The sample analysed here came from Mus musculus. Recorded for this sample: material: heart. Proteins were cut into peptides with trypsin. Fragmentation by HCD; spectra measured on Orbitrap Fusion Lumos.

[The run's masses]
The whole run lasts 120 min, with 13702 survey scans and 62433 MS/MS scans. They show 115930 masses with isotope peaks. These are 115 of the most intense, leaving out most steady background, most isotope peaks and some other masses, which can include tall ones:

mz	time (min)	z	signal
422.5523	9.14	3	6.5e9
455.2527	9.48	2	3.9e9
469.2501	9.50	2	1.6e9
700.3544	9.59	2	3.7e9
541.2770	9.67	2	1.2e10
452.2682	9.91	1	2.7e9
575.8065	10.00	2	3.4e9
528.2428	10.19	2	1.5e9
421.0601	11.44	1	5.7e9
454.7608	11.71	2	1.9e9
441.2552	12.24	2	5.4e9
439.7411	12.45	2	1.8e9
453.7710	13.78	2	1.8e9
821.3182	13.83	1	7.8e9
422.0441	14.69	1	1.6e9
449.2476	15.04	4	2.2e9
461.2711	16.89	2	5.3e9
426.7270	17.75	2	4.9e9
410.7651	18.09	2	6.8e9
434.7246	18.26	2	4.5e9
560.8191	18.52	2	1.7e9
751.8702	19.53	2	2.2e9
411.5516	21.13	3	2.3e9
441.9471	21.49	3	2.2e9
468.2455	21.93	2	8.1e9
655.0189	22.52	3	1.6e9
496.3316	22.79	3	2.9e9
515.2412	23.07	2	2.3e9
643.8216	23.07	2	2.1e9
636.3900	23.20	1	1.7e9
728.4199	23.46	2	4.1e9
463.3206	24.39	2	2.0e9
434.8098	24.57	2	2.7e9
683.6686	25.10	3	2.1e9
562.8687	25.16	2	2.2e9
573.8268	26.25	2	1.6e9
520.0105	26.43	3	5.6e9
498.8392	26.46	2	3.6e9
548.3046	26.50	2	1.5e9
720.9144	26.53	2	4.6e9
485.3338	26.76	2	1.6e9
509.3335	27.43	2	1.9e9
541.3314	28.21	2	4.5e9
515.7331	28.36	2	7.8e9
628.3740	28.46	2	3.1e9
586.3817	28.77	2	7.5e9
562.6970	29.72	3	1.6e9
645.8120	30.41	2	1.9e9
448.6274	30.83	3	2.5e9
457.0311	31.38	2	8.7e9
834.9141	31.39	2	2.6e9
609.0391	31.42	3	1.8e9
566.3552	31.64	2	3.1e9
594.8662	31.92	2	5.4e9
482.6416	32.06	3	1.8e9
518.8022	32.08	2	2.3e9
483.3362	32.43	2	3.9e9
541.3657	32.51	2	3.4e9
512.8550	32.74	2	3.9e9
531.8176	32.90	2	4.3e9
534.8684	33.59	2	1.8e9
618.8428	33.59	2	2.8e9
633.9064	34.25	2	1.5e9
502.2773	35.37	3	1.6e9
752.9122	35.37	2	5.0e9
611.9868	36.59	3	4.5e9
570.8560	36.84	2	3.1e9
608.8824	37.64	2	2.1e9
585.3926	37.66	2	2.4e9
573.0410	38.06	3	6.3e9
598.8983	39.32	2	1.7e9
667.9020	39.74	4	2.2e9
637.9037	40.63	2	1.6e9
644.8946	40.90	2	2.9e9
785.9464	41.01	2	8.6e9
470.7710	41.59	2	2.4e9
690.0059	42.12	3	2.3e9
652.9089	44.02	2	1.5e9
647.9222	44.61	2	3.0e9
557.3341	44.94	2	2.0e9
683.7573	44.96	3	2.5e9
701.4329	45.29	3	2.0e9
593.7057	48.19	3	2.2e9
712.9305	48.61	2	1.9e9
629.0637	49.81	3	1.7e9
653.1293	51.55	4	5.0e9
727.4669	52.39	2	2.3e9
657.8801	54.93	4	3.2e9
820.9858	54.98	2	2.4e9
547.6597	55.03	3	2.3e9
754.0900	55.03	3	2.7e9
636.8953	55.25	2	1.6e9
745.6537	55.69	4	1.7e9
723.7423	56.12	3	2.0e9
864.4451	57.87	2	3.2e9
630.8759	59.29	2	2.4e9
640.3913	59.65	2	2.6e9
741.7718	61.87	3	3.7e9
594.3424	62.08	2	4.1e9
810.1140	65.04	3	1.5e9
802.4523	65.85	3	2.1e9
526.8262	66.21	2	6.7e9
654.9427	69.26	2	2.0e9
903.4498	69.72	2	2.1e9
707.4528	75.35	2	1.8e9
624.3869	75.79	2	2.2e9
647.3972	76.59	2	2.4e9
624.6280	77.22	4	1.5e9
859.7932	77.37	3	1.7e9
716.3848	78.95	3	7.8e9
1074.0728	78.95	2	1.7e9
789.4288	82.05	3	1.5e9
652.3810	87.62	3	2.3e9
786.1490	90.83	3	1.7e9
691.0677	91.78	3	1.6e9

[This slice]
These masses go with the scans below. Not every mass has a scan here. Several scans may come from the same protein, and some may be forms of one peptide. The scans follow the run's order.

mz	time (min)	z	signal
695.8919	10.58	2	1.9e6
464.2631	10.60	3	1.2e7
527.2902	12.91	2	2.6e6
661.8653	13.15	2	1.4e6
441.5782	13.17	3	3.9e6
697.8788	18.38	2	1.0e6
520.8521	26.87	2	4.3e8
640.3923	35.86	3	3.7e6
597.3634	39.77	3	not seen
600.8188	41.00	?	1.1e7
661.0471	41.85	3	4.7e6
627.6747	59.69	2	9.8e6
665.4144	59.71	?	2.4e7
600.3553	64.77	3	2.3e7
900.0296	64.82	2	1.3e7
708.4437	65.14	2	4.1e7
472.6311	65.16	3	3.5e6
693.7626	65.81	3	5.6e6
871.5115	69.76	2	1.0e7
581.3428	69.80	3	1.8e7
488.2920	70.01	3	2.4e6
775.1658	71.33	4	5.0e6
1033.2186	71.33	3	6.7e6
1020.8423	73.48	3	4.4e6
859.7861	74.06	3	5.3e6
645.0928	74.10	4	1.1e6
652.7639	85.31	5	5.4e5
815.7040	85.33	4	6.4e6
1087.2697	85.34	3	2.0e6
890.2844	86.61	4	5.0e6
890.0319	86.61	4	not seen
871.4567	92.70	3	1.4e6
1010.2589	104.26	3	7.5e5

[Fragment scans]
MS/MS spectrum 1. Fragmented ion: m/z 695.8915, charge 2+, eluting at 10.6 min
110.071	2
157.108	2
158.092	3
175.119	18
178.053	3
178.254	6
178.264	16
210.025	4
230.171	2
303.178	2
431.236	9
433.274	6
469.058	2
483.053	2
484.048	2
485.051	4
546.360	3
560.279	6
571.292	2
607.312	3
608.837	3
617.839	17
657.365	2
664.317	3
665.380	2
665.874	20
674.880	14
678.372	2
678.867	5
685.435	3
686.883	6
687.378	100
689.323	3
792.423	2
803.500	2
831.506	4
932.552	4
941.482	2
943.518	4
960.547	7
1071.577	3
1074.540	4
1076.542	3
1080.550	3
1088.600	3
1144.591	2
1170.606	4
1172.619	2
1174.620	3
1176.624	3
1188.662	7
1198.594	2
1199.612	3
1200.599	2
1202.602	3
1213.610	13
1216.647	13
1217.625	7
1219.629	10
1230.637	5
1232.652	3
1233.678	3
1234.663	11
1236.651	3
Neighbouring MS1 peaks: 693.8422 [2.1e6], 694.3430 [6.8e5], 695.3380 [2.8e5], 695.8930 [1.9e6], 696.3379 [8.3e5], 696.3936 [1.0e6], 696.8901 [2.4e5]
Annotation:
y1 +R 175.119
y2 +Q 303.178
y3 +Q 431.236
y4 +E 560.279
y5 +E 689.323
b1 +(tmtpro)-Q 433.274
b2 +L 546.360
b4 +RE 831.506
b5 +E 960.547
b6 +Q 1088.600
b7 +Q 1216.647
b7^2 608.837
y1-H2O 157.108
y1-NH3 158.092
y7-NH3 941.482
b3-NH3 685.435
b5-NH3 943.518
b6-NH3 1071.577
a5 932.552
a7 1188.662
precursor-H2O^2 686.883
precursor-NH3^2 687.378
Best candidate: (tmtpro)-QLREEQQR (confident, 99%)
Source protein: Plectin (Plec, Q9QXS1)

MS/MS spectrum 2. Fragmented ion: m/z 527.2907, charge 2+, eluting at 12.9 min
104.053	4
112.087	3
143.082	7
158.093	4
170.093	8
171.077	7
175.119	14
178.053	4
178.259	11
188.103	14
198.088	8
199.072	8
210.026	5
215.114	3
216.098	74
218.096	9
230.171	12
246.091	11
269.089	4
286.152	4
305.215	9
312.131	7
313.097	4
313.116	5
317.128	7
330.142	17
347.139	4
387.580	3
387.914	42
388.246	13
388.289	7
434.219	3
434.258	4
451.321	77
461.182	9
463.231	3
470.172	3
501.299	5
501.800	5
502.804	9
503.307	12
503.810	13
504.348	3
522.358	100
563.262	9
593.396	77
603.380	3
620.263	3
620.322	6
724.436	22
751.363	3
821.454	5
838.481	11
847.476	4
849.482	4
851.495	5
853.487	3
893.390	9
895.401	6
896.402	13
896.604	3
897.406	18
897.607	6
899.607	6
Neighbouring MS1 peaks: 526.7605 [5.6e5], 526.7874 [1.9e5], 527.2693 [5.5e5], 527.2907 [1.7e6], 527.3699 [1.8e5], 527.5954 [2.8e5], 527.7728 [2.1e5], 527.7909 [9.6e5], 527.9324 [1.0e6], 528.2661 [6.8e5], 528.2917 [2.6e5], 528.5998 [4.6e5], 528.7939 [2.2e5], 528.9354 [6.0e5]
Annotation:
y1 +K(tmtpro) 451.321
y2 +A 522.358
y3 +A 593.396
y4 +M 724.436
y5 +N 838.481
b2 +NT 216.098
b3 +N 330.142
b4 +M 461.182
y2-H2O 504.348
y5-NH3 821.454
b2-H2O 198.088
b2-NH3 199.072
b3-H2O 312.131
b3-NH3 313.116
a2 188.103
internal AA 143.082
internal NM-CO 218.096
internal NM 246.091
internal NMA 317.128
internal TNM 347.139
immonium M 104.053
intact tag 305.215
Best candidate: NTNMAAK(tmtpro) (confident, 99%)
Source protein: Plectin (Plec, Q9QXS1)

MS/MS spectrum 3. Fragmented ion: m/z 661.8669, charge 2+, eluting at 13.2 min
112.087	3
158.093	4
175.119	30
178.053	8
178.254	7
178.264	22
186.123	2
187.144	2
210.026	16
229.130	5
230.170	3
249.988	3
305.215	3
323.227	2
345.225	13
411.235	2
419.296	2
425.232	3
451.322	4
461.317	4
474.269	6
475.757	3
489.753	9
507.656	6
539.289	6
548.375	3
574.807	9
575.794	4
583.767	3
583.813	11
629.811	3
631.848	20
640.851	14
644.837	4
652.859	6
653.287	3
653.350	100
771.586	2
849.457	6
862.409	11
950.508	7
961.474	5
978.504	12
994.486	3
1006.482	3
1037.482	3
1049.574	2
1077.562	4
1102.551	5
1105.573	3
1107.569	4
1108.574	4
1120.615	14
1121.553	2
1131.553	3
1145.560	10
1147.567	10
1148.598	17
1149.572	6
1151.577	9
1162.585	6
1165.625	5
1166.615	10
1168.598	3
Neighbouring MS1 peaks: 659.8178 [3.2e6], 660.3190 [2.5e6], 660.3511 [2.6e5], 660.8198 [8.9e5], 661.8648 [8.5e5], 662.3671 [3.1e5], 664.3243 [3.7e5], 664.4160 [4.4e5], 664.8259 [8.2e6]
Annotation:
y1 +R 175.119
y3 +VA 345.225
y4 +E 474.269
y7 +MQE 862.409
b1 +(tmtpro)-R 461.317
b4 +MQE 849.457
b4^2 425.232
b5 +E 978.504
b5^2 489.753
b6 +V 1077.562
b6^2 539.289
b7 +A 1148.598
b7^2 574.807
y1-NH3 158.093
y2-NH3 229.130
b5-NH3 961.474
a5 950.508
a6 1049.574
a7 1120.615
precursor-H2O^2 652.859
precursor-NH3^2 653.350
immonium R-NH3 112.087
intact tag 305.215
Best candidate: (tmtpro)-RMQEEVAR (fairly confident, 90%)
Source protein: Plectin (Plec, Q9QXS1)

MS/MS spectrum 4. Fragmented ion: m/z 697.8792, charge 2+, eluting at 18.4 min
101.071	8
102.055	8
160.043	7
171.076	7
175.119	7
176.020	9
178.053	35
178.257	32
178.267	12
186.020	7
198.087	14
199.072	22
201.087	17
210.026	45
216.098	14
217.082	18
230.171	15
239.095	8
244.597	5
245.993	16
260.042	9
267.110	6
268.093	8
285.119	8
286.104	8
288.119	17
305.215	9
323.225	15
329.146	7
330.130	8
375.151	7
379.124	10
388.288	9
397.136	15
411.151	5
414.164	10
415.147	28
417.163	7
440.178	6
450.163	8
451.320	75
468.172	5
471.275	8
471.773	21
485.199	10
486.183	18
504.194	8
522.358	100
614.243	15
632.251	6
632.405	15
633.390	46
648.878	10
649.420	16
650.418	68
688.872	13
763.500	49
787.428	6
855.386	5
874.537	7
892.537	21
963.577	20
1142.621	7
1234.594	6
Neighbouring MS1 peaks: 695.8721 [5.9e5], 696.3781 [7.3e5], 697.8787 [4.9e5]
Annotation:
y1 +K(tmtpro) 451.320
y2 +A 522.358
y3 +Q 650.418
y4 +I 763.500
y5 +E 892.537
y6 +A 963.577
b2 +QS 216.098
b6 632.251
y3-H2O 632.405
y3-NH3 633.390
y5-H2O 874.537
b2-H2O 198.087
b2-NH3 199.072
b3-H2O 285.119
b3-NH3 286.104
b4-H2O 414.164
b4-NH3 415.147
b5-H2O 485.199
b5-NH3 486.183
b6-H2O 614.243
b8-H2O 855.386
a1 101.071
precursor-H2O^2 688.872
internal EA 201.087
internal SE 217.082
internal SEA 288.119
internal EAE 330.130
internal SSEA 375.151
internal SEAE 417.163
immonium E 102.055
intact tag 305.215
Best candidate: QSSEAEIQAK(tmtpro) (confident, 99%)
Source protein: Plectin (Plec, Q9QXS1)

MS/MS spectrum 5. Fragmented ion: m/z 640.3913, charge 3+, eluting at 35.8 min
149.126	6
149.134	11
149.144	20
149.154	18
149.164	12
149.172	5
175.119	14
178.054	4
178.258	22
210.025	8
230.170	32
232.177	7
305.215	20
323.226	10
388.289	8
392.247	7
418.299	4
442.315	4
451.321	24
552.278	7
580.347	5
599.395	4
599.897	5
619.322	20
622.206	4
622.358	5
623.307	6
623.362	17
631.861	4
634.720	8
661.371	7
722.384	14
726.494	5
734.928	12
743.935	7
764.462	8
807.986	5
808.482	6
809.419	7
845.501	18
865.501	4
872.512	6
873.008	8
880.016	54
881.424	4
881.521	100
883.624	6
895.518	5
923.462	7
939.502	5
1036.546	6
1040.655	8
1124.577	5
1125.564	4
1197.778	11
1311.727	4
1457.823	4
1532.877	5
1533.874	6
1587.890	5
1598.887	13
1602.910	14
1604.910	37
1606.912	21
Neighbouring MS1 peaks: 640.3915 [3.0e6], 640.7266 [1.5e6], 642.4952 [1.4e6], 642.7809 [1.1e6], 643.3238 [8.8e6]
Annotation:
y1 +K(tmtpro) 451.321
y2 +K(tmtpro) 883.624
y2^2 442.315
y5 +SNL 1197.778
y5^2 599.395
y8^2 +C(cam)AV 764.462
b1 +(tmtpro)-S 392.247
b2 +C(cam) 552.278
b4 +AV 722.384
b5 +S 809.419
b6 +N 923.462
b7 +L 1036.546
b8^2 +K(tmtpro) 734.928
precursor-NH3^3 634.720
intact tag 305.215
y5^2 isotope 599.897
Best candidate: (tmtpro)-SC(cam)AVSNLK(tmtpro)K(tmtpro) (confident, 99%)
Source protein: Mitochondrial 10-formyltetrahydrofolate dehydrogenase (Aldh1l2, Q8K009)

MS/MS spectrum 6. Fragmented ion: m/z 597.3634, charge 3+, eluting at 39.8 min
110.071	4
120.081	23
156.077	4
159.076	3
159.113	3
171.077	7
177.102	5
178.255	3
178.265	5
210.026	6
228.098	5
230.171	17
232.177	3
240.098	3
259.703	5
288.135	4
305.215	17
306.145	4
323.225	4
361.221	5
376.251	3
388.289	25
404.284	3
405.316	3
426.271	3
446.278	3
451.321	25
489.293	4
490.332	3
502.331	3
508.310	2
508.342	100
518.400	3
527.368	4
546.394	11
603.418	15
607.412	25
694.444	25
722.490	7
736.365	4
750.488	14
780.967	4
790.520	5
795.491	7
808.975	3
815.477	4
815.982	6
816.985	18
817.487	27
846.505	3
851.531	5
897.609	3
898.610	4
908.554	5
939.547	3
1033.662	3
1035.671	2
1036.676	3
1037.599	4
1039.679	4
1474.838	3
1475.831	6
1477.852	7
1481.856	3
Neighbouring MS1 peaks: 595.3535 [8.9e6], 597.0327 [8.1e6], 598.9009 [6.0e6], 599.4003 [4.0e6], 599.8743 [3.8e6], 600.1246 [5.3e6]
Annotation:
y1 +K(tmtpro) 451.321
y2 +G 508.342
y3 +V 607.412
y4 +S 694.444
y5 +T 795.491
y7 +GS 939.547
b2 +K(tmtpro)L 546.394
b3 +G 603.418
b4 +F 750.488
b5 +T 851.531
b5^2 426.271
b6 +G 908.554
y2-H2O 490.332
b7-H2O^2 489.293
a1 405.316
a2 518.400
a4 722.490
internal TG 159.076
internal GFT-H2O 288.135
internal GFT 306.145
immonium F 120.081
intact tag 305.215
Best candidate: K(tmtpro)LGFTGSTSVGK(tmtpro) (fairly confident, 95%)
Source protein: Mitochondrial 10-formyltetrahydrofolate dehydrogenase (Aldh1l2, Q8K009)

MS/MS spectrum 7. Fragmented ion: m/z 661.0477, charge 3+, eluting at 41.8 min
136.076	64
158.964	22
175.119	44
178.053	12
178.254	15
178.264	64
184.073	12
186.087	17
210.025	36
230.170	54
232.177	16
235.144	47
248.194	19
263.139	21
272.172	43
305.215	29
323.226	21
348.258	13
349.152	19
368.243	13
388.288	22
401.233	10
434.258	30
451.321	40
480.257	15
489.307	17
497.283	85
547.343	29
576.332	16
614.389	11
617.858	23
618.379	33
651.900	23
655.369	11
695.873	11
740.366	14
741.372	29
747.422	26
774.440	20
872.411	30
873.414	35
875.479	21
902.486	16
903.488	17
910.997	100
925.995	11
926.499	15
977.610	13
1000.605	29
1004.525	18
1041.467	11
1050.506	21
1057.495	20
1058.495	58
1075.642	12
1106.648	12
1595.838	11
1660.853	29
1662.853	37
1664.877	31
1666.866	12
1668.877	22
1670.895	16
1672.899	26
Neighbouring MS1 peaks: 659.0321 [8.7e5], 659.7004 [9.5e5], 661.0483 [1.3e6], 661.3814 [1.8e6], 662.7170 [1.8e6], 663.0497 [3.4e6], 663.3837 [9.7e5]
Annotation:
y1 +R 175.119
y3^2 +K(tmtpro)Q 368.243
y5 +LE 977.610
y5^2 489.307
y6 +E 1106.648
y7^2 +Q 617.858
y10^2 +LAE 774.440
b1 +(tmtpro)-E 434.258
b2 +L 547.343
b3 +A 618.379
b4 +E 747.422
b5 +Q 875.479
b6 +E 1004.525
precursor-NH3^3 655.369
intact tag 305.215
Best candidate: (tmtpro)-ELAEQELEK(tmtpro)QR (confident, 99%)
Source protein: Plectin (Plec, Q9QXS1)

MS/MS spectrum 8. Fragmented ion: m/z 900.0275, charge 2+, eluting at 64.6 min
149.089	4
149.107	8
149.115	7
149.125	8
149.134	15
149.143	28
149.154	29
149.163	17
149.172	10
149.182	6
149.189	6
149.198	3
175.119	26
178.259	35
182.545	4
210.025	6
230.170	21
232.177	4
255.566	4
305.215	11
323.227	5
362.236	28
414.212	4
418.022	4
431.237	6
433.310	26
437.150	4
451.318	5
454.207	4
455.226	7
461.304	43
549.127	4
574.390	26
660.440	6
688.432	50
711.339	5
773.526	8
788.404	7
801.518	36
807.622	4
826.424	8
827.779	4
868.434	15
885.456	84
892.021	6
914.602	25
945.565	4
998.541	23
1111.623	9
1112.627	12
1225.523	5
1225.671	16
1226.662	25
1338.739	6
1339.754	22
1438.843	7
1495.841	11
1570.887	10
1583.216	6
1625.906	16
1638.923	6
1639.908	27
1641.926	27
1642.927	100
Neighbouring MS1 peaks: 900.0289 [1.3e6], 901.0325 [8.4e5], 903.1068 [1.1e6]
Annotation:
y1 +R 175.119
y4 +AGQ 431.237
y9 788.404
y10 +P 885.456
y11 +I 998.541
y12 +I 1111.623
y13 +N 1225.671
b1 +(tmtpro)-G 362.236
b2 +V 461.304
b3 +I 574.390
b4 +N 688.432
b5 +I 801.518
b6 +I 914.602
y4-NH3 414.212
y10-NH3 868.434
a2 433.310
a4 660.440
a5 773.526
internal PGSGGV 455.226
intact tag 305.215
y12 isotope 1112.627
Best candidate: (tmtpro)-GVINIIPGSGGVAGQR (confident, 99%)
Source protein: Mitochondrial 10-formyltetrahydrofolate dehydrogenase (Aldh1l2, Q8K009)

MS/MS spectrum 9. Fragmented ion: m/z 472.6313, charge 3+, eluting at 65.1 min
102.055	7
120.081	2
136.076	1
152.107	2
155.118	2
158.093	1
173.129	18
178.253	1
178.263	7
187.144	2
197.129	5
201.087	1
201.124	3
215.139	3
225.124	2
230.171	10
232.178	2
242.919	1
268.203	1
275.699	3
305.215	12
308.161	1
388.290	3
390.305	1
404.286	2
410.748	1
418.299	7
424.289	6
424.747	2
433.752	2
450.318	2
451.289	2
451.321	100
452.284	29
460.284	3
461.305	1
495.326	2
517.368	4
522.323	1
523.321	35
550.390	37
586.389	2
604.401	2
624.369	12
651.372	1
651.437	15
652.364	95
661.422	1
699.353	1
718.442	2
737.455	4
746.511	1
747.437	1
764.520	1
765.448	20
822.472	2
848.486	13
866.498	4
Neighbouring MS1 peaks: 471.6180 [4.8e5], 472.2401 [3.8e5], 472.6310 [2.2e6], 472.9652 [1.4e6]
Annotation:
y1 +K(tmtpro) 451.321
y2 +V 550.390
y2^2 275.699
y3 +T 651.437
y4 +L 764.520
b1 +(tmtpro)-F 452.284
b2 +A 523.321
b3 +E 652.364
b4 +L 765.448
b5 +T 866.498
y4-H2O 746.511
b4-H2O 747.437
b5-H2O 848.486
a1 424.289
a2 495.326
a3 624.369
a4 737.455
internal TV-CO 173.129
internal LT-CO 187.144
internal LT-H2O 197.129
internal AE 201.087
internal TV 201.124
internal LT 215.139
immonium E 102.055
immonium F 120.081
intact tag 305.215
Best candidate: (tmtpro)-FAELTVK(tmtpro) (confident, 99%)
Source protein: Mitochondrial 10-formyltetrahydrofolate dehydrogenase (Aldh1l2, Q8K009)

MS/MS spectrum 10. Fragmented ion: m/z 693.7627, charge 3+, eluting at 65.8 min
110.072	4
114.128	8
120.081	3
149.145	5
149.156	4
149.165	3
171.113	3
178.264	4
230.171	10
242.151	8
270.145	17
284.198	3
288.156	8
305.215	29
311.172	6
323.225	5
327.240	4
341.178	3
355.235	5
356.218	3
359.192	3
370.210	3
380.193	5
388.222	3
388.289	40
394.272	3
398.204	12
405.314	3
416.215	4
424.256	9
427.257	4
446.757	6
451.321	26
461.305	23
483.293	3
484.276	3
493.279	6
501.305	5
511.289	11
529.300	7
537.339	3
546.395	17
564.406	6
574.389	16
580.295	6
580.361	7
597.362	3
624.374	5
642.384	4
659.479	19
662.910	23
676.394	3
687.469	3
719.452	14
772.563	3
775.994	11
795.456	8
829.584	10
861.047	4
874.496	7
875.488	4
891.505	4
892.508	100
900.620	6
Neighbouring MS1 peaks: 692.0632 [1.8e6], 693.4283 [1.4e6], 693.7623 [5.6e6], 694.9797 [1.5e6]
Annotation:
y1 +K(tmtpro) 451.321
y2 +E 580.361
y4 +TN 795.456
y5 +P 892.508
y5^2 446.757
y6^2 +K(tmtpro) 662.910
y7^2 +L 719.452
y8^2 +L 775.994
y10^2 +GL 861.047
b3 +SSI 288.156
b4 +A 359.192
b5 +G 416.215
b6 +L 529.300
b7 +L 642.384
y3-H2O 676.394
y5-H2O 874.496
y5-NH3 875.488
b3-H2O 270.145
b5-H2O 398.204
b6-H2O 511.289
b7-H2O 624.374
a5 388.222
a6 501.305
internal GL 171.113
internal IAG 242.151
internal GLL 284.198
internal IAGL 355.235
internal LK(tmtpro) 546.395
internal LLK(tmtpro) 659.479
internal LLLK(tmtpro) 772.563
intact tag 305.215
Best candidate: SSIAGLLLK(tmtpro)PTNEK(tmtpro) (confident, 99%)
Source protein: Plectin (Plec, Q9QXS1)

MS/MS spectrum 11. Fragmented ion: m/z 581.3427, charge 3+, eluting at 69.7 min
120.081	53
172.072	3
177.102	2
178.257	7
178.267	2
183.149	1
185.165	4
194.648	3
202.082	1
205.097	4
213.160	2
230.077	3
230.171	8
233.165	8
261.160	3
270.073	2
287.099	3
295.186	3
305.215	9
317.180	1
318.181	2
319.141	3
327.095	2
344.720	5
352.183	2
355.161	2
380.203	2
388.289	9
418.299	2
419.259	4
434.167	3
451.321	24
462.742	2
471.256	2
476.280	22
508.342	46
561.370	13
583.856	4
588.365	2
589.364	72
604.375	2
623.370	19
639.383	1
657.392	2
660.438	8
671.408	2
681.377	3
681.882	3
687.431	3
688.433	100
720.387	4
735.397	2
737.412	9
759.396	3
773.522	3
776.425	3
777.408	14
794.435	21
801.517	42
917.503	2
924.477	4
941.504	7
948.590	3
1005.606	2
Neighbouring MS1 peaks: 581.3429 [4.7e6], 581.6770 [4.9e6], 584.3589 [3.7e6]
Annotation:
y1 +K(tmtpro) 451.321
y2 +G 508.342
y3 +D 623.370
y4 +N 737.412
y5 +G 794.435
y6 +F 941.504
y6^2 471.256
b1 +(tmtpro)-N 419.259
b2 +G 476.280
b3 +L 589.364
b4 +V 688.433
b5 +L 801.517
b6 +F 948.590
b7 +G 1005.606
y4-NH3 720.387
y5-H2O 776.425
y5-NH3 777.408
y6-NH3 924.477
y6-NH3^2 462.742
b4-NH3 671.408
a3 561.370
a4 660.438
a5 773.522
internal GN 172.072
internal FG-CO 177.102
internal LV-CO 185.165
internal ND-CO 202.082
internal FG 205.097
internal LV 213.160
internal ND 230.077
internal LF-CO 233.165
internal LF 261.160
internal GND 287.099
internal LFG 318.181
internal FGN 319.141
internal FGND 434.167
immonium F 120.081
intact tag 305.215
Best candidate: (tmtpro)-NGLVLFGNDGK(tmtpro) (confident, 99%)
Source protein: Mitochondrial 10-formyltetrahydrofolate dehydrogenase (Aldh1l2, Q8K009)

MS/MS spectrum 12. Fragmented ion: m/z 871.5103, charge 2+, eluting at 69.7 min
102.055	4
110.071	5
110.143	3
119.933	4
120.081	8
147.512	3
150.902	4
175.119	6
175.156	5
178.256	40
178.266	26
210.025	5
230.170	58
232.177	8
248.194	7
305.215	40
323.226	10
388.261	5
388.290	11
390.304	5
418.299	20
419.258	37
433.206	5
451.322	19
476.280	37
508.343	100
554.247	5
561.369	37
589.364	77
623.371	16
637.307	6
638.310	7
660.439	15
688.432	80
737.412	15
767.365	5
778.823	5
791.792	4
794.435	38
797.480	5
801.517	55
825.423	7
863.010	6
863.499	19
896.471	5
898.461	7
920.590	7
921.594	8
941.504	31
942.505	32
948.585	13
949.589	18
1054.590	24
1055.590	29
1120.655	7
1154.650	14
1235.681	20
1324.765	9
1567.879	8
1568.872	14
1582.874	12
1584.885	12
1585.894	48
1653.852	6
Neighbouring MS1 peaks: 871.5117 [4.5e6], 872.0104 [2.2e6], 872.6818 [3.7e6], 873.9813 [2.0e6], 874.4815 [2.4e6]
Same neutral mass as scan 11, in a different charge state and at about the same time. Recurring here: scan 11's b5, b6, y1, y2, y3, y4, y5 and y6.
Annotation:
y1 +K(tmtpro) 451.322
y2 +G 508.343
y3 +D 623.371
y4 +N 737.412
y5 +G 794.435
y6 +F 941.504
y7 +L 1054.590
b1 +(tmtpro)-N 419.258
b2 +G 476.280
b3 +L 589.364
b4 +V 688.432
b5 +L 801.517
b6 +F 948.585
a3 561.369
a4 660.439
a6 920.590
immonium F 120.081
intact tag 305.215
a6 isotope 921.594
y6 isotope 942.505
y7 isotope 1055.590
Best candidate: (tmtpro)-NGLVLFGNDGK(tmtpro) (confident, 99%)
Source protein: Mitochondrial 10-formyltetrahydrofolate dehydrogenase (Aldh1l2, Q8K009)

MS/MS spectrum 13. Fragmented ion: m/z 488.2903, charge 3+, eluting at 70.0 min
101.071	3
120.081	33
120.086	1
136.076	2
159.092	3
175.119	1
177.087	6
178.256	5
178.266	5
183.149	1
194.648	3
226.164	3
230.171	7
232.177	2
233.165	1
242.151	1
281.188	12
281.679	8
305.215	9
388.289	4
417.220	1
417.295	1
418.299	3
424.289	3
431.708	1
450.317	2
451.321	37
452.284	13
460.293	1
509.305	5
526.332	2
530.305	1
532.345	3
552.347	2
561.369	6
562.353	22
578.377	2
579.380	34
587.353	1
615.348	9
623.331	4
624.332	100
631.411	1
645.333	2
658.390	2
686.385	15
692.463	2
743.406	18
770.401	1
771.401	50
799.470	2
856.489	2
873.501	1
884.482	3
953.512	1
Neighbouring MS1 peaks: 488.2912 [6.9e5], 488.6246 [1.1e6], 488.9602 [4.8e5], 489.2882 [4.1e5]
Annotation:
y1 +K(tmtpro) 451.321
y1^2 226.164
y2 +Q 579.380
y3 +I 692.463
b1 +(tmtpro)-F 452.284
b2 +G 509.305
b3 +D 624.332
b4 +F 771.401
b5 +I 884.482
y2-H2O 561.369
y2-NH3 562.353
y2-NH3^2 281.679
a1 424.289
a4 743.406
a5 856.489
internal IQ 242.151
immonium Q 101.071
immonium F 120.081
intact tag 305.215
Best candidate: (tmtpro)-FGDFIQK(tmtpro) (confident, 98%)
Source protein: Mitochondrial 10-formyltetrahydrofolate dehydrogenase (Aldh1l2, Q8K009)

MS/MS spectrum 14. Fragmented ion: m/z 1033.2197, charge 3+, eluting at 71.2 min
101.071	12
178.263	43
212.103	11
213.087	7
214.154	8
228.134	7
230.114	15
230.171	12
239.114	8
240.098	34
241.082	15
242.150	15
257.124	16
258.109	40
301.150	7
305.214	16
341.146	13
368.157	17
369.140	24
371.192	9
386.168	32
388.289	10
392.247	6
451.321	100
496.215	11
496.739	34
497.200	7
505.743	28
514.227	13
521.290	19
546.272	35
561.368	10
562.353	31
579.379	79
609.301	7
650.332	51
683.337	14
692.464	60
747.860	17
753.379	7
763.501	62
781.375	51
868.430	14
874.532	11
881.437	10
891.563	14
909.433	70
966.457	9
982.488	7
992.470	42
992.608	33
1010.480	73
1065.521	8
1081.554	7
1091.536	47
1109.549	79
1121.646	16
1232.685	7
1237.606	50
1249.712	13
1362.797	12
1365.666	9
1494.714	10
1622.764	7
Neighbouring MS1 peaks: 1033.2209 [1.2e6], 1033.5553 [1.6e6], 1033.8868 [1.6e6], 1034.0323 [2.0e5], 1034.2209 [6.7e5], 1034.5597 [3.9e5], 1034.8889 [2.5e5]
Annotation:
y1 +K(tmtpro) 451.321
y2 +Q 579.379
y3 +L 692.464
y4 +A 763.501
y5 +Q 891.563
y6 +T 992.608
y7 +E 1121.646
y8 +Q 1249.712
y9 +L 1362.797
b1 +(tmtpro)-S 392.247
b2 +E 521.290
b3 +E 650.332
b4 +M 781.375
b5 +Q 909.433
b6 +T 1010.480
b7 +V 1109.549
b8 +Q 1237.606
b9 +Q 1365.666
b10 +E 1494.714
b11 +Q 1622.764
y2-H2O 561.368
y2-NH3 562.353
y5-NH3 874.532
y8-NH3 1232.685
b6-H2O 992.470
b7-H2O 1091.536
a4 753.379
a5 881.437
a6 982.488
a7 1081.554
internal QT-H2O 212.103
internal QI-CO 214.154
internal VQ 228.134
internal QT 230.114
internal QE-H2O 240.098
internal QI 242.150
internal QQ 257.124
internal QE 258.109
internal TQA 301.150
internal QQE-H2O 368.157
internal EQI 371.192
internal QQE 386.168
internal QQEQ 514.227
immonium Q 101.071
intact tag 305.214
Best candidate: (tmtpro)-SEEMQTVQQEQILQETQALQK(tmtpro) (confident, 99%)
Source protein: Plectin (Plec, Q9QXS1)

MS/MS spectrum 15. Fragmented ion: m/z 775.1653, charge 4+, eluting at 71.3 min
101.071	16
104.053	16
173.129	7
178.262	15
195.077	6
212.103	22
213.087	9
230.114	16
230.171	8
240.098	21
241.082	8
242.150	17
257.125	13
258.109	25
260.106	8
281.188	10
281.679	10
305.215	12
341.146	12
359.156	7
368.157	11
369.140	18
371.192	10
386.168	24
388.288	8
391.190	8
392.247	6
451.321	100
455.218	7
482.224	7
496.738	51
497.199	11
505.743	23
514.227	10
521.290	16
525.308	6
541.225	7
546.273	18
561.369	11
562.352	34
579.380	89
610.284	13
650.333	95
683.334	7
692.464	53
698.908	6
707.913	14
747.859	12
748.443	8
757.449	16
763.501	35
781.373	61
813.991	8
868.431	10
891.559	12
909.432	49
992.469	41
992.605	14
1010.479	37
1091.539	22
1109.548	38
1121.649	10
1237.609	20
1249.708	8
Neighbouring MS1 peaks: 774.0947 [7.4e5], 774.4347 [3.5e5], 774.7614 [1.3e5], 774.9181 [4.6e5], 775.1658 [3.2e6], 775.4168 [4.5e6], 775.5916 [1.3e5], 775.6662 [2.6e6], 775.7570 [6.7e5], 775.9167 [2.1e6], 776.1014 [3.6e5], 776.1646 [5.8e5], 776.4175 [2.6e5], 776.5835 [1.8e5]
The same neutral mass as scan 14, at another charge and at about the same time. Shared peaks include scan 14's y1, y2, y3, y4, y5, y6, y7 and y8.
Annotation:
y1 +K(tmtpro) 451.321
y2 +Q 579.380
y3 +L 692.464
y4 +A 763.501
y5 +Q 891.559
y6 +T 992.605
y7 +E 1121.649
y8 +Q 1249.708
b1 +(tmtpro)-S 392.247
b2 +E 521.290
b3 +E 650.333
b4 +M 781.373
b5 +Q 909.432
b6 +T 1010.479
b7 +V 1109.548
b8 +Q 1237.609
y2-H2O 561.369
y2-NH3 562.352
y2-NH3^2 281.679
b6-H2O 992.469
b7-H2O 1091.539
internal QT-H2O 212.103
internal QT 230.114
internal QE-H2O 240.098
internal QI 242.150
internal QQ 257.125
internal QE 258.109
internal MQ 260.106
internal QET-H2O 341.146
internal QET 359.156
internal QQE-H2O 368.157
internal EQI 371.192
internal QQE 386.168
internal QQEQ 514.227
immonium Q 101.071
immonium M 104.053
intact tag 305.215
Best candidate: (tmtpro)-SEEMQTVQQEQILQETQALQK(tmtpro) (confident, 99%)
Source protein: Plectin (Plec, Q9QXS1)

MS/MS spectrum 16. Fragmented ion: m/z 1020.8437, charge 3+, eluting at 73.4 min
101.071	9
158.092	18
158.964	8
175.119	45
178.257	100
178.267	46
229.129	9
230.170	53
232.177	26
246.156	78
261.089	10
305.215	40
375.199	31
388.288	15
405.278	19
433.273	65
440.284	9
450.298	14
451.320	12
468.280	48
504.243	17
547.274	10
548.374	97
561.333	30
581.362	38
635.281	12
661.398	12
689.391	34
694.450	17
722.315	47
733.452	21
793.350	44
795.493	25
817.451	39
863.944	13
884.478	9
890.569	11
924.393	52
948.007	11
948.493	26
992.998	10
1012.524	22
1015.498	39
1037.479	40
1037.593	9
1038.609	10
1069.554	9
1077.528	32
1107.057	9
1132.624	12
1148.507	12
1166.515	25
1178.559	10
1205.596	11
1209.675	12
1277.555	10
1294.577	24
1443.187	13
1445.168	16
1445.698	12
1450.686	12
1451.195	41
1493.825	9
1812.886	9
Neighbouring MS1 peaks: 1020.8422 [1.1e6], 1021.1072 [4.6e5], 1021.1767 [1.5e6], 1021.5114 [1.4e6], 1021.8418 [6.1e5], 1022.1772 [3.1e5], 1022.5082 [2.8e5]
Annotation:
y1 +R 175.119
y2 +A 246.156
y3 +E 375.199
y4 +E 504.243
y5 +M 635.281
y6 +S 722.315
y7 +A 793.350
y8 +M 924.393
y9 +L 1037.479
y10 +E 1166.515
y11 +Q 1294.577
y12^2 +K(tmtpro) 863.944
b1 +(tmtpro)-Q 433.273
b2 +Q 561.333
b3 +Q 689.391
b4 +Q 817.451
b5 +M 948.493
b6 +E 1077.528
b7 +Q 1205.596
b10^2 +EK(tmtpro)Q 948.007
b11^2 +E 1012.524
y1-NH3 158.092
y2-NH3 229.129
y10-H2O 1148.507
y11-NH3 1277.555
a1 405.278
a3 661.398
internal ME 261.089
immonium Q 101.071
intact tag 305.215
Best candidate: (tmtpro)-QQQQMEQEK(tmtpro)QELMASMEEAR (confident, 99%)
Source protein: Plectin (Plec, Q9QXS1)
Likely interfering peptide: (tmtpro)-YILTIENGVGQPK(tmtpro) [z=2] - y1 451.320, y2 548.374, b2 581.362, b3 694.450, y4 733.452, b4 795.493, y8 1132.624

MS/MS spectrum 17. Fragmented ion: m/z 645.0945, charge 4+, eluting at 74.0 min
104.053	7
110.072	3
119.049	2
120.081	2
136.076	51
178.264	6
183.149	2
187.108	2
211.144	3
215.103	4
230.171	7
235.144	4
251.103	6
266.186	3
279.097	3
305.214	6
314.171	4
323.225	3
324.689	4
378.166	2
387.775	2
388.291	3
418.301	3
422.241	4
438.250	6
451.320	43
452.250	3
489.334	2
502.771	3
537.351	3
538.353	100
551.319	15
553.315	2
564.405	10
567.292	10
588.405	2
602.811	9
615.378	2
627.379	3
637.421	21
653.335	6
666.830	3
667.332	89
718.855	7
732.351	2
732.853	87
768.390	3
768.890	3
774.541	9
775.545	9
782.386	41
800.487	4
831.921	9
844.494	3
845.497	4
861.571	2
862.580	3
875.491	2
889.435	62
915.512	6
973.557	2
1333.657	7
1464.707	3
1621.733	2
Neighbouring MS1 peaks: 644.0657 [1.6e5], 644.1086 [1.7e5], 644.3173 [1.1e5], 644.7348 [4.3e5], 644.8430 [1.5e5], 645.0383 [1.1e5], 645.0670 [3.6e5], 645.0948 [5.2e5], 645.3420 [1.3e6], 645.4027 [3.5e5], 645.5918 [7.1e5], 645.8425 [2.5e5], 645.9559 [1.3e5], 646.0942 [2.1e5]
Annotation:
y1 +K(tmtpro) 451.320
y2 +S 538.353
y3 +V 637.421
y4 +Y 800.487
y5 +D 915.512
b1 +(tmtpro)-L 418.301
b5 875.491
b5^2 438.250
b6^2 +E 502.771
b7^2 +E 567.292
b8^2 +A 602.811
b9 +E 1333.657
b9^2 667.332
b10 +M 1464.707
b10^2 732.853
b11^2 +V 782.386
b12^2 +V 831.921
b13^2 +D 889.435
internal VS 187.108
internal VD 215.103
internal DY-CO 251.103
internal DY 279.097
internal VVD 314.171
internal VDY 378.166
immonium M 104.053
immonium Y 136.076
intact tag 305.214
Best candidate: (tmtpro)-LRGEDEEAEMVVDYVSK(tmtpro) (fairly confident, 90%)
Source protein: Mitochondrial 10-formyltetrahydrofolate dehydrogenase (Aldh1l2, Q8K009)

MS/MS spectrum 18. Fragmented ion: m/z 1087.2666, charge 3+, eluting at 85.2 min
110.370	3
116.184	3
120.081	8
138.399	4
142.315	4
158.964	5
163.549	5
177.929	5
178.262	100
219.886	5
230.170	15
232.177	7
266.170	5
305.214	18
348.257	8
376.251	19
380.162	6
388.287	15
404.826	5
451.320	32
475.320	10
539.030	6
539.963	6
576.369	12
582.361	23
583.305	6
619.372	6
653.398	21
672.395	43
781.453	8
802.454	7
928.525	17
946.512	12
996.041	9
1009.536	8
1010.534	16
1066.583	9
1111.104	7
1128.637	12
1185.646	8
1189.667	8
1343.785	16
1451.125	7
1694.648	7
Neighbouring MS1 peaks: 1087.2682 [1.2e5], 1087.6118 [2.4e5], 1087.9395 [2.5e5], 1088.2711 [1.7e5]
Annotation:
y1 +K(tmtpro) 451.320
y2 +M 582.361
y3 +A 653.398
y4 +Q 781.453
y5 +F 928.525
y7 +SL 1128.637
b1 +(tmtpro)-A 376.251
b2 +V 475.320
b3 +T 576.369
b7 1343.785
b7^2 672.395
b9^2 +PY 802.454
b14^2 1066.583
a1 348.257
immonium F 120.081
intact tag 305.214
Best candidate: (tmtpro)-AVTGYK(tmtpro)DPYTGEQISLFQAMK(tmtpro) (confident, 99%)
Source protein: Plectin (Plec, Q9QXS1)

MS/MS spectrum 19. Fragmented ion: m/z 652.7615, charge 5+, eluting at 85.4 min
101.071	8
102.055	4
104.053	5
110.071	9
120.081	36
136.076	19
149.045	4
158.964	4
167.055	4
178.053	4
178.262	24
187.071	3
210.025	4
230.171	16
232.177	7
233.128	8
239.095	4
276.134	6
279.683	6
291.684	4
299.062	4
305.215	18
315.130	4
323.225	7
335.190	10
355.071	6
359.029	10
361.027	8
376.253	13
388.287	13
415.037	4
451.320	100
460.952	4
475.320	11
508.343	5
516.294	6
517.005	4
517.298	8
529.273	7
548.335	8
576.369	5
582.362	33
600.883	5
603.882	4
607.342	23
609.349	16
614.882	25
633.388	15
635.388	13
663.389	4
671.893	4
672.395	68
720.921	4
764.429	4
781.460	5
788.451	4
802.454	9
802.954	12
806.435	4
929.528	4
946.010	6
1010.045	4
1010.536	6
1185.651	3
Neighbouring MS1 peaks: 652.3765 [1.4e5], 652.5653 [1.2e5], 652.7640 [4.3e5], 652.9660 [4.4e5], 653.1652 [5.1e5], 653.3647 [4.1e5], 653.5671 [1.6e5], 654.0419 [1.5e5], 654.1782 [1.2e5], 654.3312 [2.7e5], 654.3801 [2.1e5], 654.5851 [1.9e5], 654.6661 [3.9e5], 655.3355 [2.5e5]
The same neutral mass as scan 18, at another charge and at about the same time. Recurring here: that scan's b1, b2, b3, b7^2, b9^2, y1, y2 and y4.
Annotation:
y1 +K(tmtpro) 451.320
y2 +M 582.362
y2^2 291.684
y4 +QA 781.460
b1 +(tmtpro)-A 376.253
b2 +V 475.320
b3 +T 576.369
b4 +G 633.388
b6^2 +YK(tmtpro) 614.882
b7^2 +D 672.395
b8^2 +P 720.921
b9^2 +Y 802.454
b12^2 +TGE 946.010
b13^2 +Q 1010.045
y3-H2O 635.388
y4-NH3 764.429
b7-H2O^2 663.389
internal GE 187.071
internal FQ 276.134
internal GEQ 315.130
internal K(tmtpro)D 548.335
immonium Q 101.071
immonium E 102.055
immonium M 104.053
immonium F 120.081
immonium Y 136.076
intact tag 305.215
b9^2 isotope 802.954
Best candidate: (tmtpro)-AVTGYK(tmtpro)DPYTGEQISLFQAMK(tmtpro) (confident, 99%)
Source protein: Plectin (Plec, Q9QXS1)

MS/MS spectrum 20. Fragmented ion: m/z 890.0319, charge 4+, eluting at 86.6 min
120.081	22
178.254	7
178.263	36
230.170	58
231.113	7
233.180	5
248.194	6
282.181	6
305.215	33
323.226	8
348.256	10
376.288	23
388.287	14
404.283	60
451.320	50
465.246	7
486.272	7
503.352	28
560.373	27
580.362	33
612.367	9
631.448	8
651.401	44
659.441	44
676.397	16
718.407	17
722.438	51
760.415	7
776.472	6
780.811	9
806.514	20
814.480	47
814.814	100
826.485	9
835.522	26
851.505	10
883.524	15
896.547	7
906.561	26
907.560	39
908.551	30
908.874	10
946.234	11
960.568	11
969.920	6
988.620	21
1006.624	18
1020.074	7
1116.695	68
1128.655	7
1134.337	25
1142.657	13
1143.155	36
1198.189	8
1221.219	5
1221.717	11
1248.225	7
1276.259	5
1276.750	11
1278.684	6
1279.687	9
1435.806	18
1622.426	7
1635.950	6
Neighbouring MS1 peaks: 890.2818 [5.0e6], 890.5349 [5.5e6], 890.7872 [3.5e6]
Annotation:
y1 +K(tmtpro) 451.320
y2 +E 580.362
y3 +A 651.401
y4 +A 722.438
y5 +L 835.522
y6 +A 906.561
y8 +PL 1116.695
y12^2 896.547
y16^2 1276.259
b1 +(tmtpro)-V 404.283
b2 +V 503.352
b3 +G 560.373
b4 +V 659.441
b5 +F 806.514
b6 +T 907.560
b7 +V 1006.624
b11^2 883.524
b15^2 1221.219
b15^3 814.480
b7-H2O 988.620
a1 376.288
a4 631.448
internal PLA 282.181
internal DGK(tmtpro)A 676.397
internal PDK(tmtpro)D 760.415
immonium F 120.081
intact tag 305.215
b15^3 isotope 814.814
b15^2 isotope 1221.717
y16^2 isotope 1276.750
Best candidate: (tmtpro)-VVGVFTVPDK(tmtpro)DGK(tmtpro)ADPLALAAEK(tmtpro) (confident, 99%)
Source protein: Mitochondrial 10-formyltetrahydrofolate dehydrogenase (Aldh1l2, Q8K009)

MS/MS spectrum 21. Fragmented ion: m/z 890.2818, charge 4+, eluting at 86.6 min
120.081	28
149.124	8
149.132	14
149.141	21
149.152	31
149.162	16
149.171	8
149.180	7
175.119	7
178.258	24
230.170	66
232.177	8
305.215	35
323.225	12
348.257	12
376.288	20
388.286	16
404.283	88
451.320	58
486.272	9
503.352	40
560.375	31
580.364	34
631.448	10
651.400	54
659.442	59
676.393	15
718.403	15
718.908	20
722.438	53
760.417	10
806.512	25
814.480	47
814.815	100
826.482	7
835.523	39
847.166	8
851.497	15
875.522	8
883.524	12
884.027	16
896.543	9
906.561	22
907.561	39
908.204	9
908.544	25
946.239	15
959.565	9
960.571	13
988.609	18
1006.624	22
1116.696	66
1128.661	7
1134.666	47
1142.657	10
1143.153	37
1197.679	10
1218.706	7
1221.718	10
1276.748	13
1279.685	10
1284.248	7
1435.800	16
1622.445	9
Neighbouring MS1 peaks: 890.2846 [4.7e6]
Annotation:
y1 +K(tmtpro) 451.320
y2 +E 580.364
y3 +A 651.400
y4 +A 722.438
y5 +L 835.523
y6 +A 906.561
y8 +PL 1116.696
y12^2 896.543
b1 +(tmtpro)-V 404.283
b2 +V 503.352
b3 +G 560.375
b4 +V 659.442
b5 +F 806.512
b6 +T 907.561
b7 +V 1006.624
b9 +PD 1218.706
b11^2 +K(tmtpro)D 883.524
b15^3 814.480
b18^3 +PLA 908.204
b7-H2O 988.609
a1 376.288
a4 631.448
internal DGK(tmtpro)A 676.393
internal PDK(tmtpro)D 760.417
immonium F 120.081
intact tag 305.215
b15^3 isotope 814.815
b11^2 isotope 884.027
b18^3 isotope 908.544
Best candidate: (tmtpro)-VVGVFTVPDK(tmtpro)DGK(tmtpro)ADPLALAAEK(tmtpro) as its M+1 isotope (confident, 99%)
Source protein: Mitochondrial 10-formyltetrahydrofolate dehydrogenase (Aldh1l2, Q8K009)

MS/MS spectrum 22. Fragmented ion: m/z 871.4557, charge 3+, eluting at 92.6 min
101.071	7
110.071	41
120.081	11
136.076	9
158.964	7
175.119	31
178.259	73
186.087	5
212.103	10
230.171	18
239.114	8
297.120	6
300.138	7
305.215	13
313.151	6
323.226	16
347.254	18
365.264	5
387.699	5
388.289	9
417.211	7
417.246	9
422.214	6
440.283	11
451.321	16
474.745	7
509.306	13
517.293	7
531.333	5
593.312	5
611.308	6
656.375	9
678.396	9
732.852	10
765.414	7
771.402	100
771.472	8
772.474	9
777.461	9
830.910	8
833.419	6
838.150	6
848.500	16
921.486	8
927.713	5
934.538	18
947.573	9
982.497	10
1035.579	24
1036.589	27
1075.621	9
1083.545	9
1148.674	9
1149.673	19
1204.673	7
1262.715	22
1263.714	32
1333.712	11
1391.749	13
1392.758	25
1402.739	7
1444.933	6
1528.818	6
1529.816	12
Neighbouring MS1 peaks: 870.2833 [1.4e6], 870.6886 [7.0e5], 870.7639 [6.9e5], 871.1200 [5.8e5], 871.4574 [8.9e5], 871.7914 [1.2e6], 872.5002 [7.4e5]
Annotation:
y1 +R 175.119
y3 +LE 417.246
y6 +LQL 771.472
y7 +Y 934.538
y8 +T 1035.579
y9 +L 1148.674
y10 +N 1262.715
y11 +E 1391.749
y12 +H 1528.818
b2 +(tmtpro)-GF 509.306
b3 +F 656.375
b4 +D 771.402
b6 +PN 982.497
b7 +T 1083.545
b12-NH3^2 830.910
internal PNT 313.151
immonium Q 101.071
immonium H 110.071
immonium F 120.081
immonium Y 136.076
intact tag 305.215
y6 isotope 772.474
y8 isotope 1036.589
y9 isotope 1149.673
y10 isotope 1263.714
y11 isotope 1392.758
y12 isotope 1529.816
Best candidate: (tmtpro)-GFFDPNTHENLTYLQLLER as its M+1 isotope (leaning, 80%); (tmtpro)-GFFDPNTHEN(deam)LTYLQLLER (doubtful, 5%)
Source protein: Plectin (Plec, Q9QXS1) (or a close relative)

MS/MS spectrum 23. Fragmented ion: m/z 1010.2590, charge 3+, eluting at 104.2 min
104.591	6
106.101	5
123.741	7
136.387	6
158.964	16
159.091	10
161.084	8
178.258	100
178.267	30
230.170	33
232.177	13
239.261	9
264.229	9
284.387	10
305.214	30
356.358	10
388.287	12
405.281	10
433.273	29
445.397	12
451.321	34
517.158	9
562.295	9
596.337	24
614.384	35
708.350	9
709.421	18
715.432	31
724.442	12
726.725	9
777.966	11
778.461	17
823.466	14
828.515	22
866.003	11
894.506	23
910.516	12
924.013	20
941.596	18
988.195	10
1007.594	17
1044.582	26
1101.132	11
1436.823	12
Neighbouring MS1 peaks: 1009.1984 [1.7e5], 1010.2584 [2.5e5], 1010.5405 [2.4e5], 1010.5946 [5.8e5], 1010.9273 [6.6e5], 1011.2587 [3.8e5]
Annotation:
y1 +K(tmtpro) 451.321
y2 +Y 614.384
y3 +T 715.432
y4 +I 828.515
y5 +L 941.596
b1 +(tmtpro)-Q 433.273
b2 +Y 596.337
b3 +I 709.421
b4 +N 823.466
b5 +A 894.506
b6 +I 1007.594
b8^2 +K(tmtpro)D 777.966
b10^2 +YE 924.013
b12^2 +LQ 1044.582
b13^2 +L 1101.132
a1 405.281
intact tag 305.214
b8^2 isotope 778.461
Best candidate: (tmtpro)-QYINAIK(tmtpro)DYELQLITYK(tmtpro) (confident, 99%)
Source protein: Plectin (Plec, Q9QXS1)

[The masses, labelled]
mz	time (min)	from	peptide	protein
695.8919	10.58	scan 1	(tmtpro)-QLREEQQR	Plec
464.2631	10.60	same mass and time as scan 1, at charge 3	(tmtpro)-QLREEQQR	Plec
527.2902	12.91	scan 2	NTNMAAK(tmtpro)	Plec
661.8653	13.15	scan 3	(tmtpro)-RMQEEVAR	Plec
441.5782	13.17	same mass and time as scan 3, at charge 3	(tmtpro)-RMQEEVAR	Plec
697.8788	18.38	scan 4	QSSEAEIQAK(tmtpro)	Plec
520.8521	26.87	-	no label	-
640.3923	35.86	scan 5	(tmtpro)-SC(cam)AVSNLK(tmtpro)K(tmtpro)	Aldh1l2
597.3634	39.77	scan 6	K(tmtpro)LGFTGSTSVGK(tmtpro)	Aldh1l2
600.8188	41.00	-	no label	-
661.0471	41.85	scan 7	(tmtpro)-ELAEQELEK(tmtpro)QR	Plec
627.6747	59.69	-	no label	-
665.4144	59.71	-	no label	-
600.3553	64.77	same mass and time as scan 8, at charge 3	(tmtpro)-GVINIIPGSGGVAGQR	Aldh1l2
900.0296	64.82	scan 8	(tmtpro)-GVINIIPGSGGVAGQR	Aldh1l2
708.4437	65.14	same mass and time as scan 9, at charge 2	(tmtpro)-FAELTVK(tmtpro)	Aldh1l2
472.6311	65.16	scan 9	(tmtpro)-FAELTVK(tmtpro)	Aldh1l2
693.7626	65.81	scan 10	SSIAGLLLK(tmtpro)PTNEK(tmtpro)	Plec
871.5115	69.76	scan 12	(tmtpro)-NGLVLFGNDGK(tmtpro)	Aldh1l2
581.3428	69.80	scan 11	(tmtpro)-NGLVLFGNDGK(tmtpro)	Aldh1l2
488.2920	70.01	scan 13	(tmtpro)-FGDFIQK(tmtpro)	Aldh1l2
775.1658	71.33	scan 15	(tmtpro)-SEEMQTVQQEQILQETQALQK(tmtpro)	Plec
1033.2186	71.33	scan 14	(tmtpro)-SEEMQTVQQEQILQETQALQK(tmtpro)	Plec
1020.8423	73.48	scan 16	(tmtpro)-QQQQMEQEK(tmtpro)QELMASMEEAR	Plec
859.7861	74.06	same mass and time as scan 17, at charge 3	(tmtpro)-LRGEDEEAEMVVDYVSK(tmtpro)	Aldh1l2
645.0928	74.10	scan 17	(tmtpro)-LRGEDEEAEMVVDYVSK(tmtpro)	Aldh1l2
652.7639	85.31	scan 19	(tmtpro)-AVTGYK(tmtpro)DPYTGEQISLFQAMK(tmtpro)	Plec
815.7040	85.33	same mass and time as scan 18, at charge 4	(tmtpro)-AVTGYK(tmtpro)DPYTGEQISLFQAMK(tmtpro)	Plec
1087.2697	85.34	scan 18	(tmtpro)-AVTGYK(tmtpro)DPYTGEQISLFQAMK(tmtpro)	Plec
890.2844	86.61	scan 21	(tmtpro)-VVGVFTVPDK(tmtpro)DGK(tmtpro)ADPLALAAEK(tmtpro) as its M+1 isotope	Aldh1l2
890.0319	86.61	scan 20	(tmtpro)-VVGVFTVPDK(tmtpro)DGK(tmtpro)ADPLALAAEK(tmtpro)	Aldh1l2
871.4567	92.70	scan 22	(tmtpro)-GFFDPNTHENLTYLQLLER as its M+1 isotope (uncertain)	Plec (or a close relative)
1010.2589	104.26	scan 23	(tmtpro)-QYINAIK(tmtpro)DYELQLITYK(tmtpro)	Plec

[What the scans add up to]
- Scans 1, 2, 3, 4, 7, 10, 14, 15, 16, 18, 19, 22 and 23: 11 peptides of Plectin (Plec, Q9QXS1). These scans cover residues 793-799, 1419-1435, 1541-1548, 1572-1581, 1833-1843, 2618-2638, 2674-2701, 2840-2853, 2917-2937 and 2996-3014 of its 4691 residues. 1 of the peptides could also come from a close relative.
- Scans 5, 6, 8, 9, 11, 12, 13, 17, 20 and 21: 8 peptides of Mitochondrial 10-formyltetrahydrofolate dehydrogenase (Aldh1l2, Q8K009). These scans cover residues 48-70, 296-306, 405-411, 416-432, 630-636, 642-657, 666-677 and 682-690 of its 923 residues.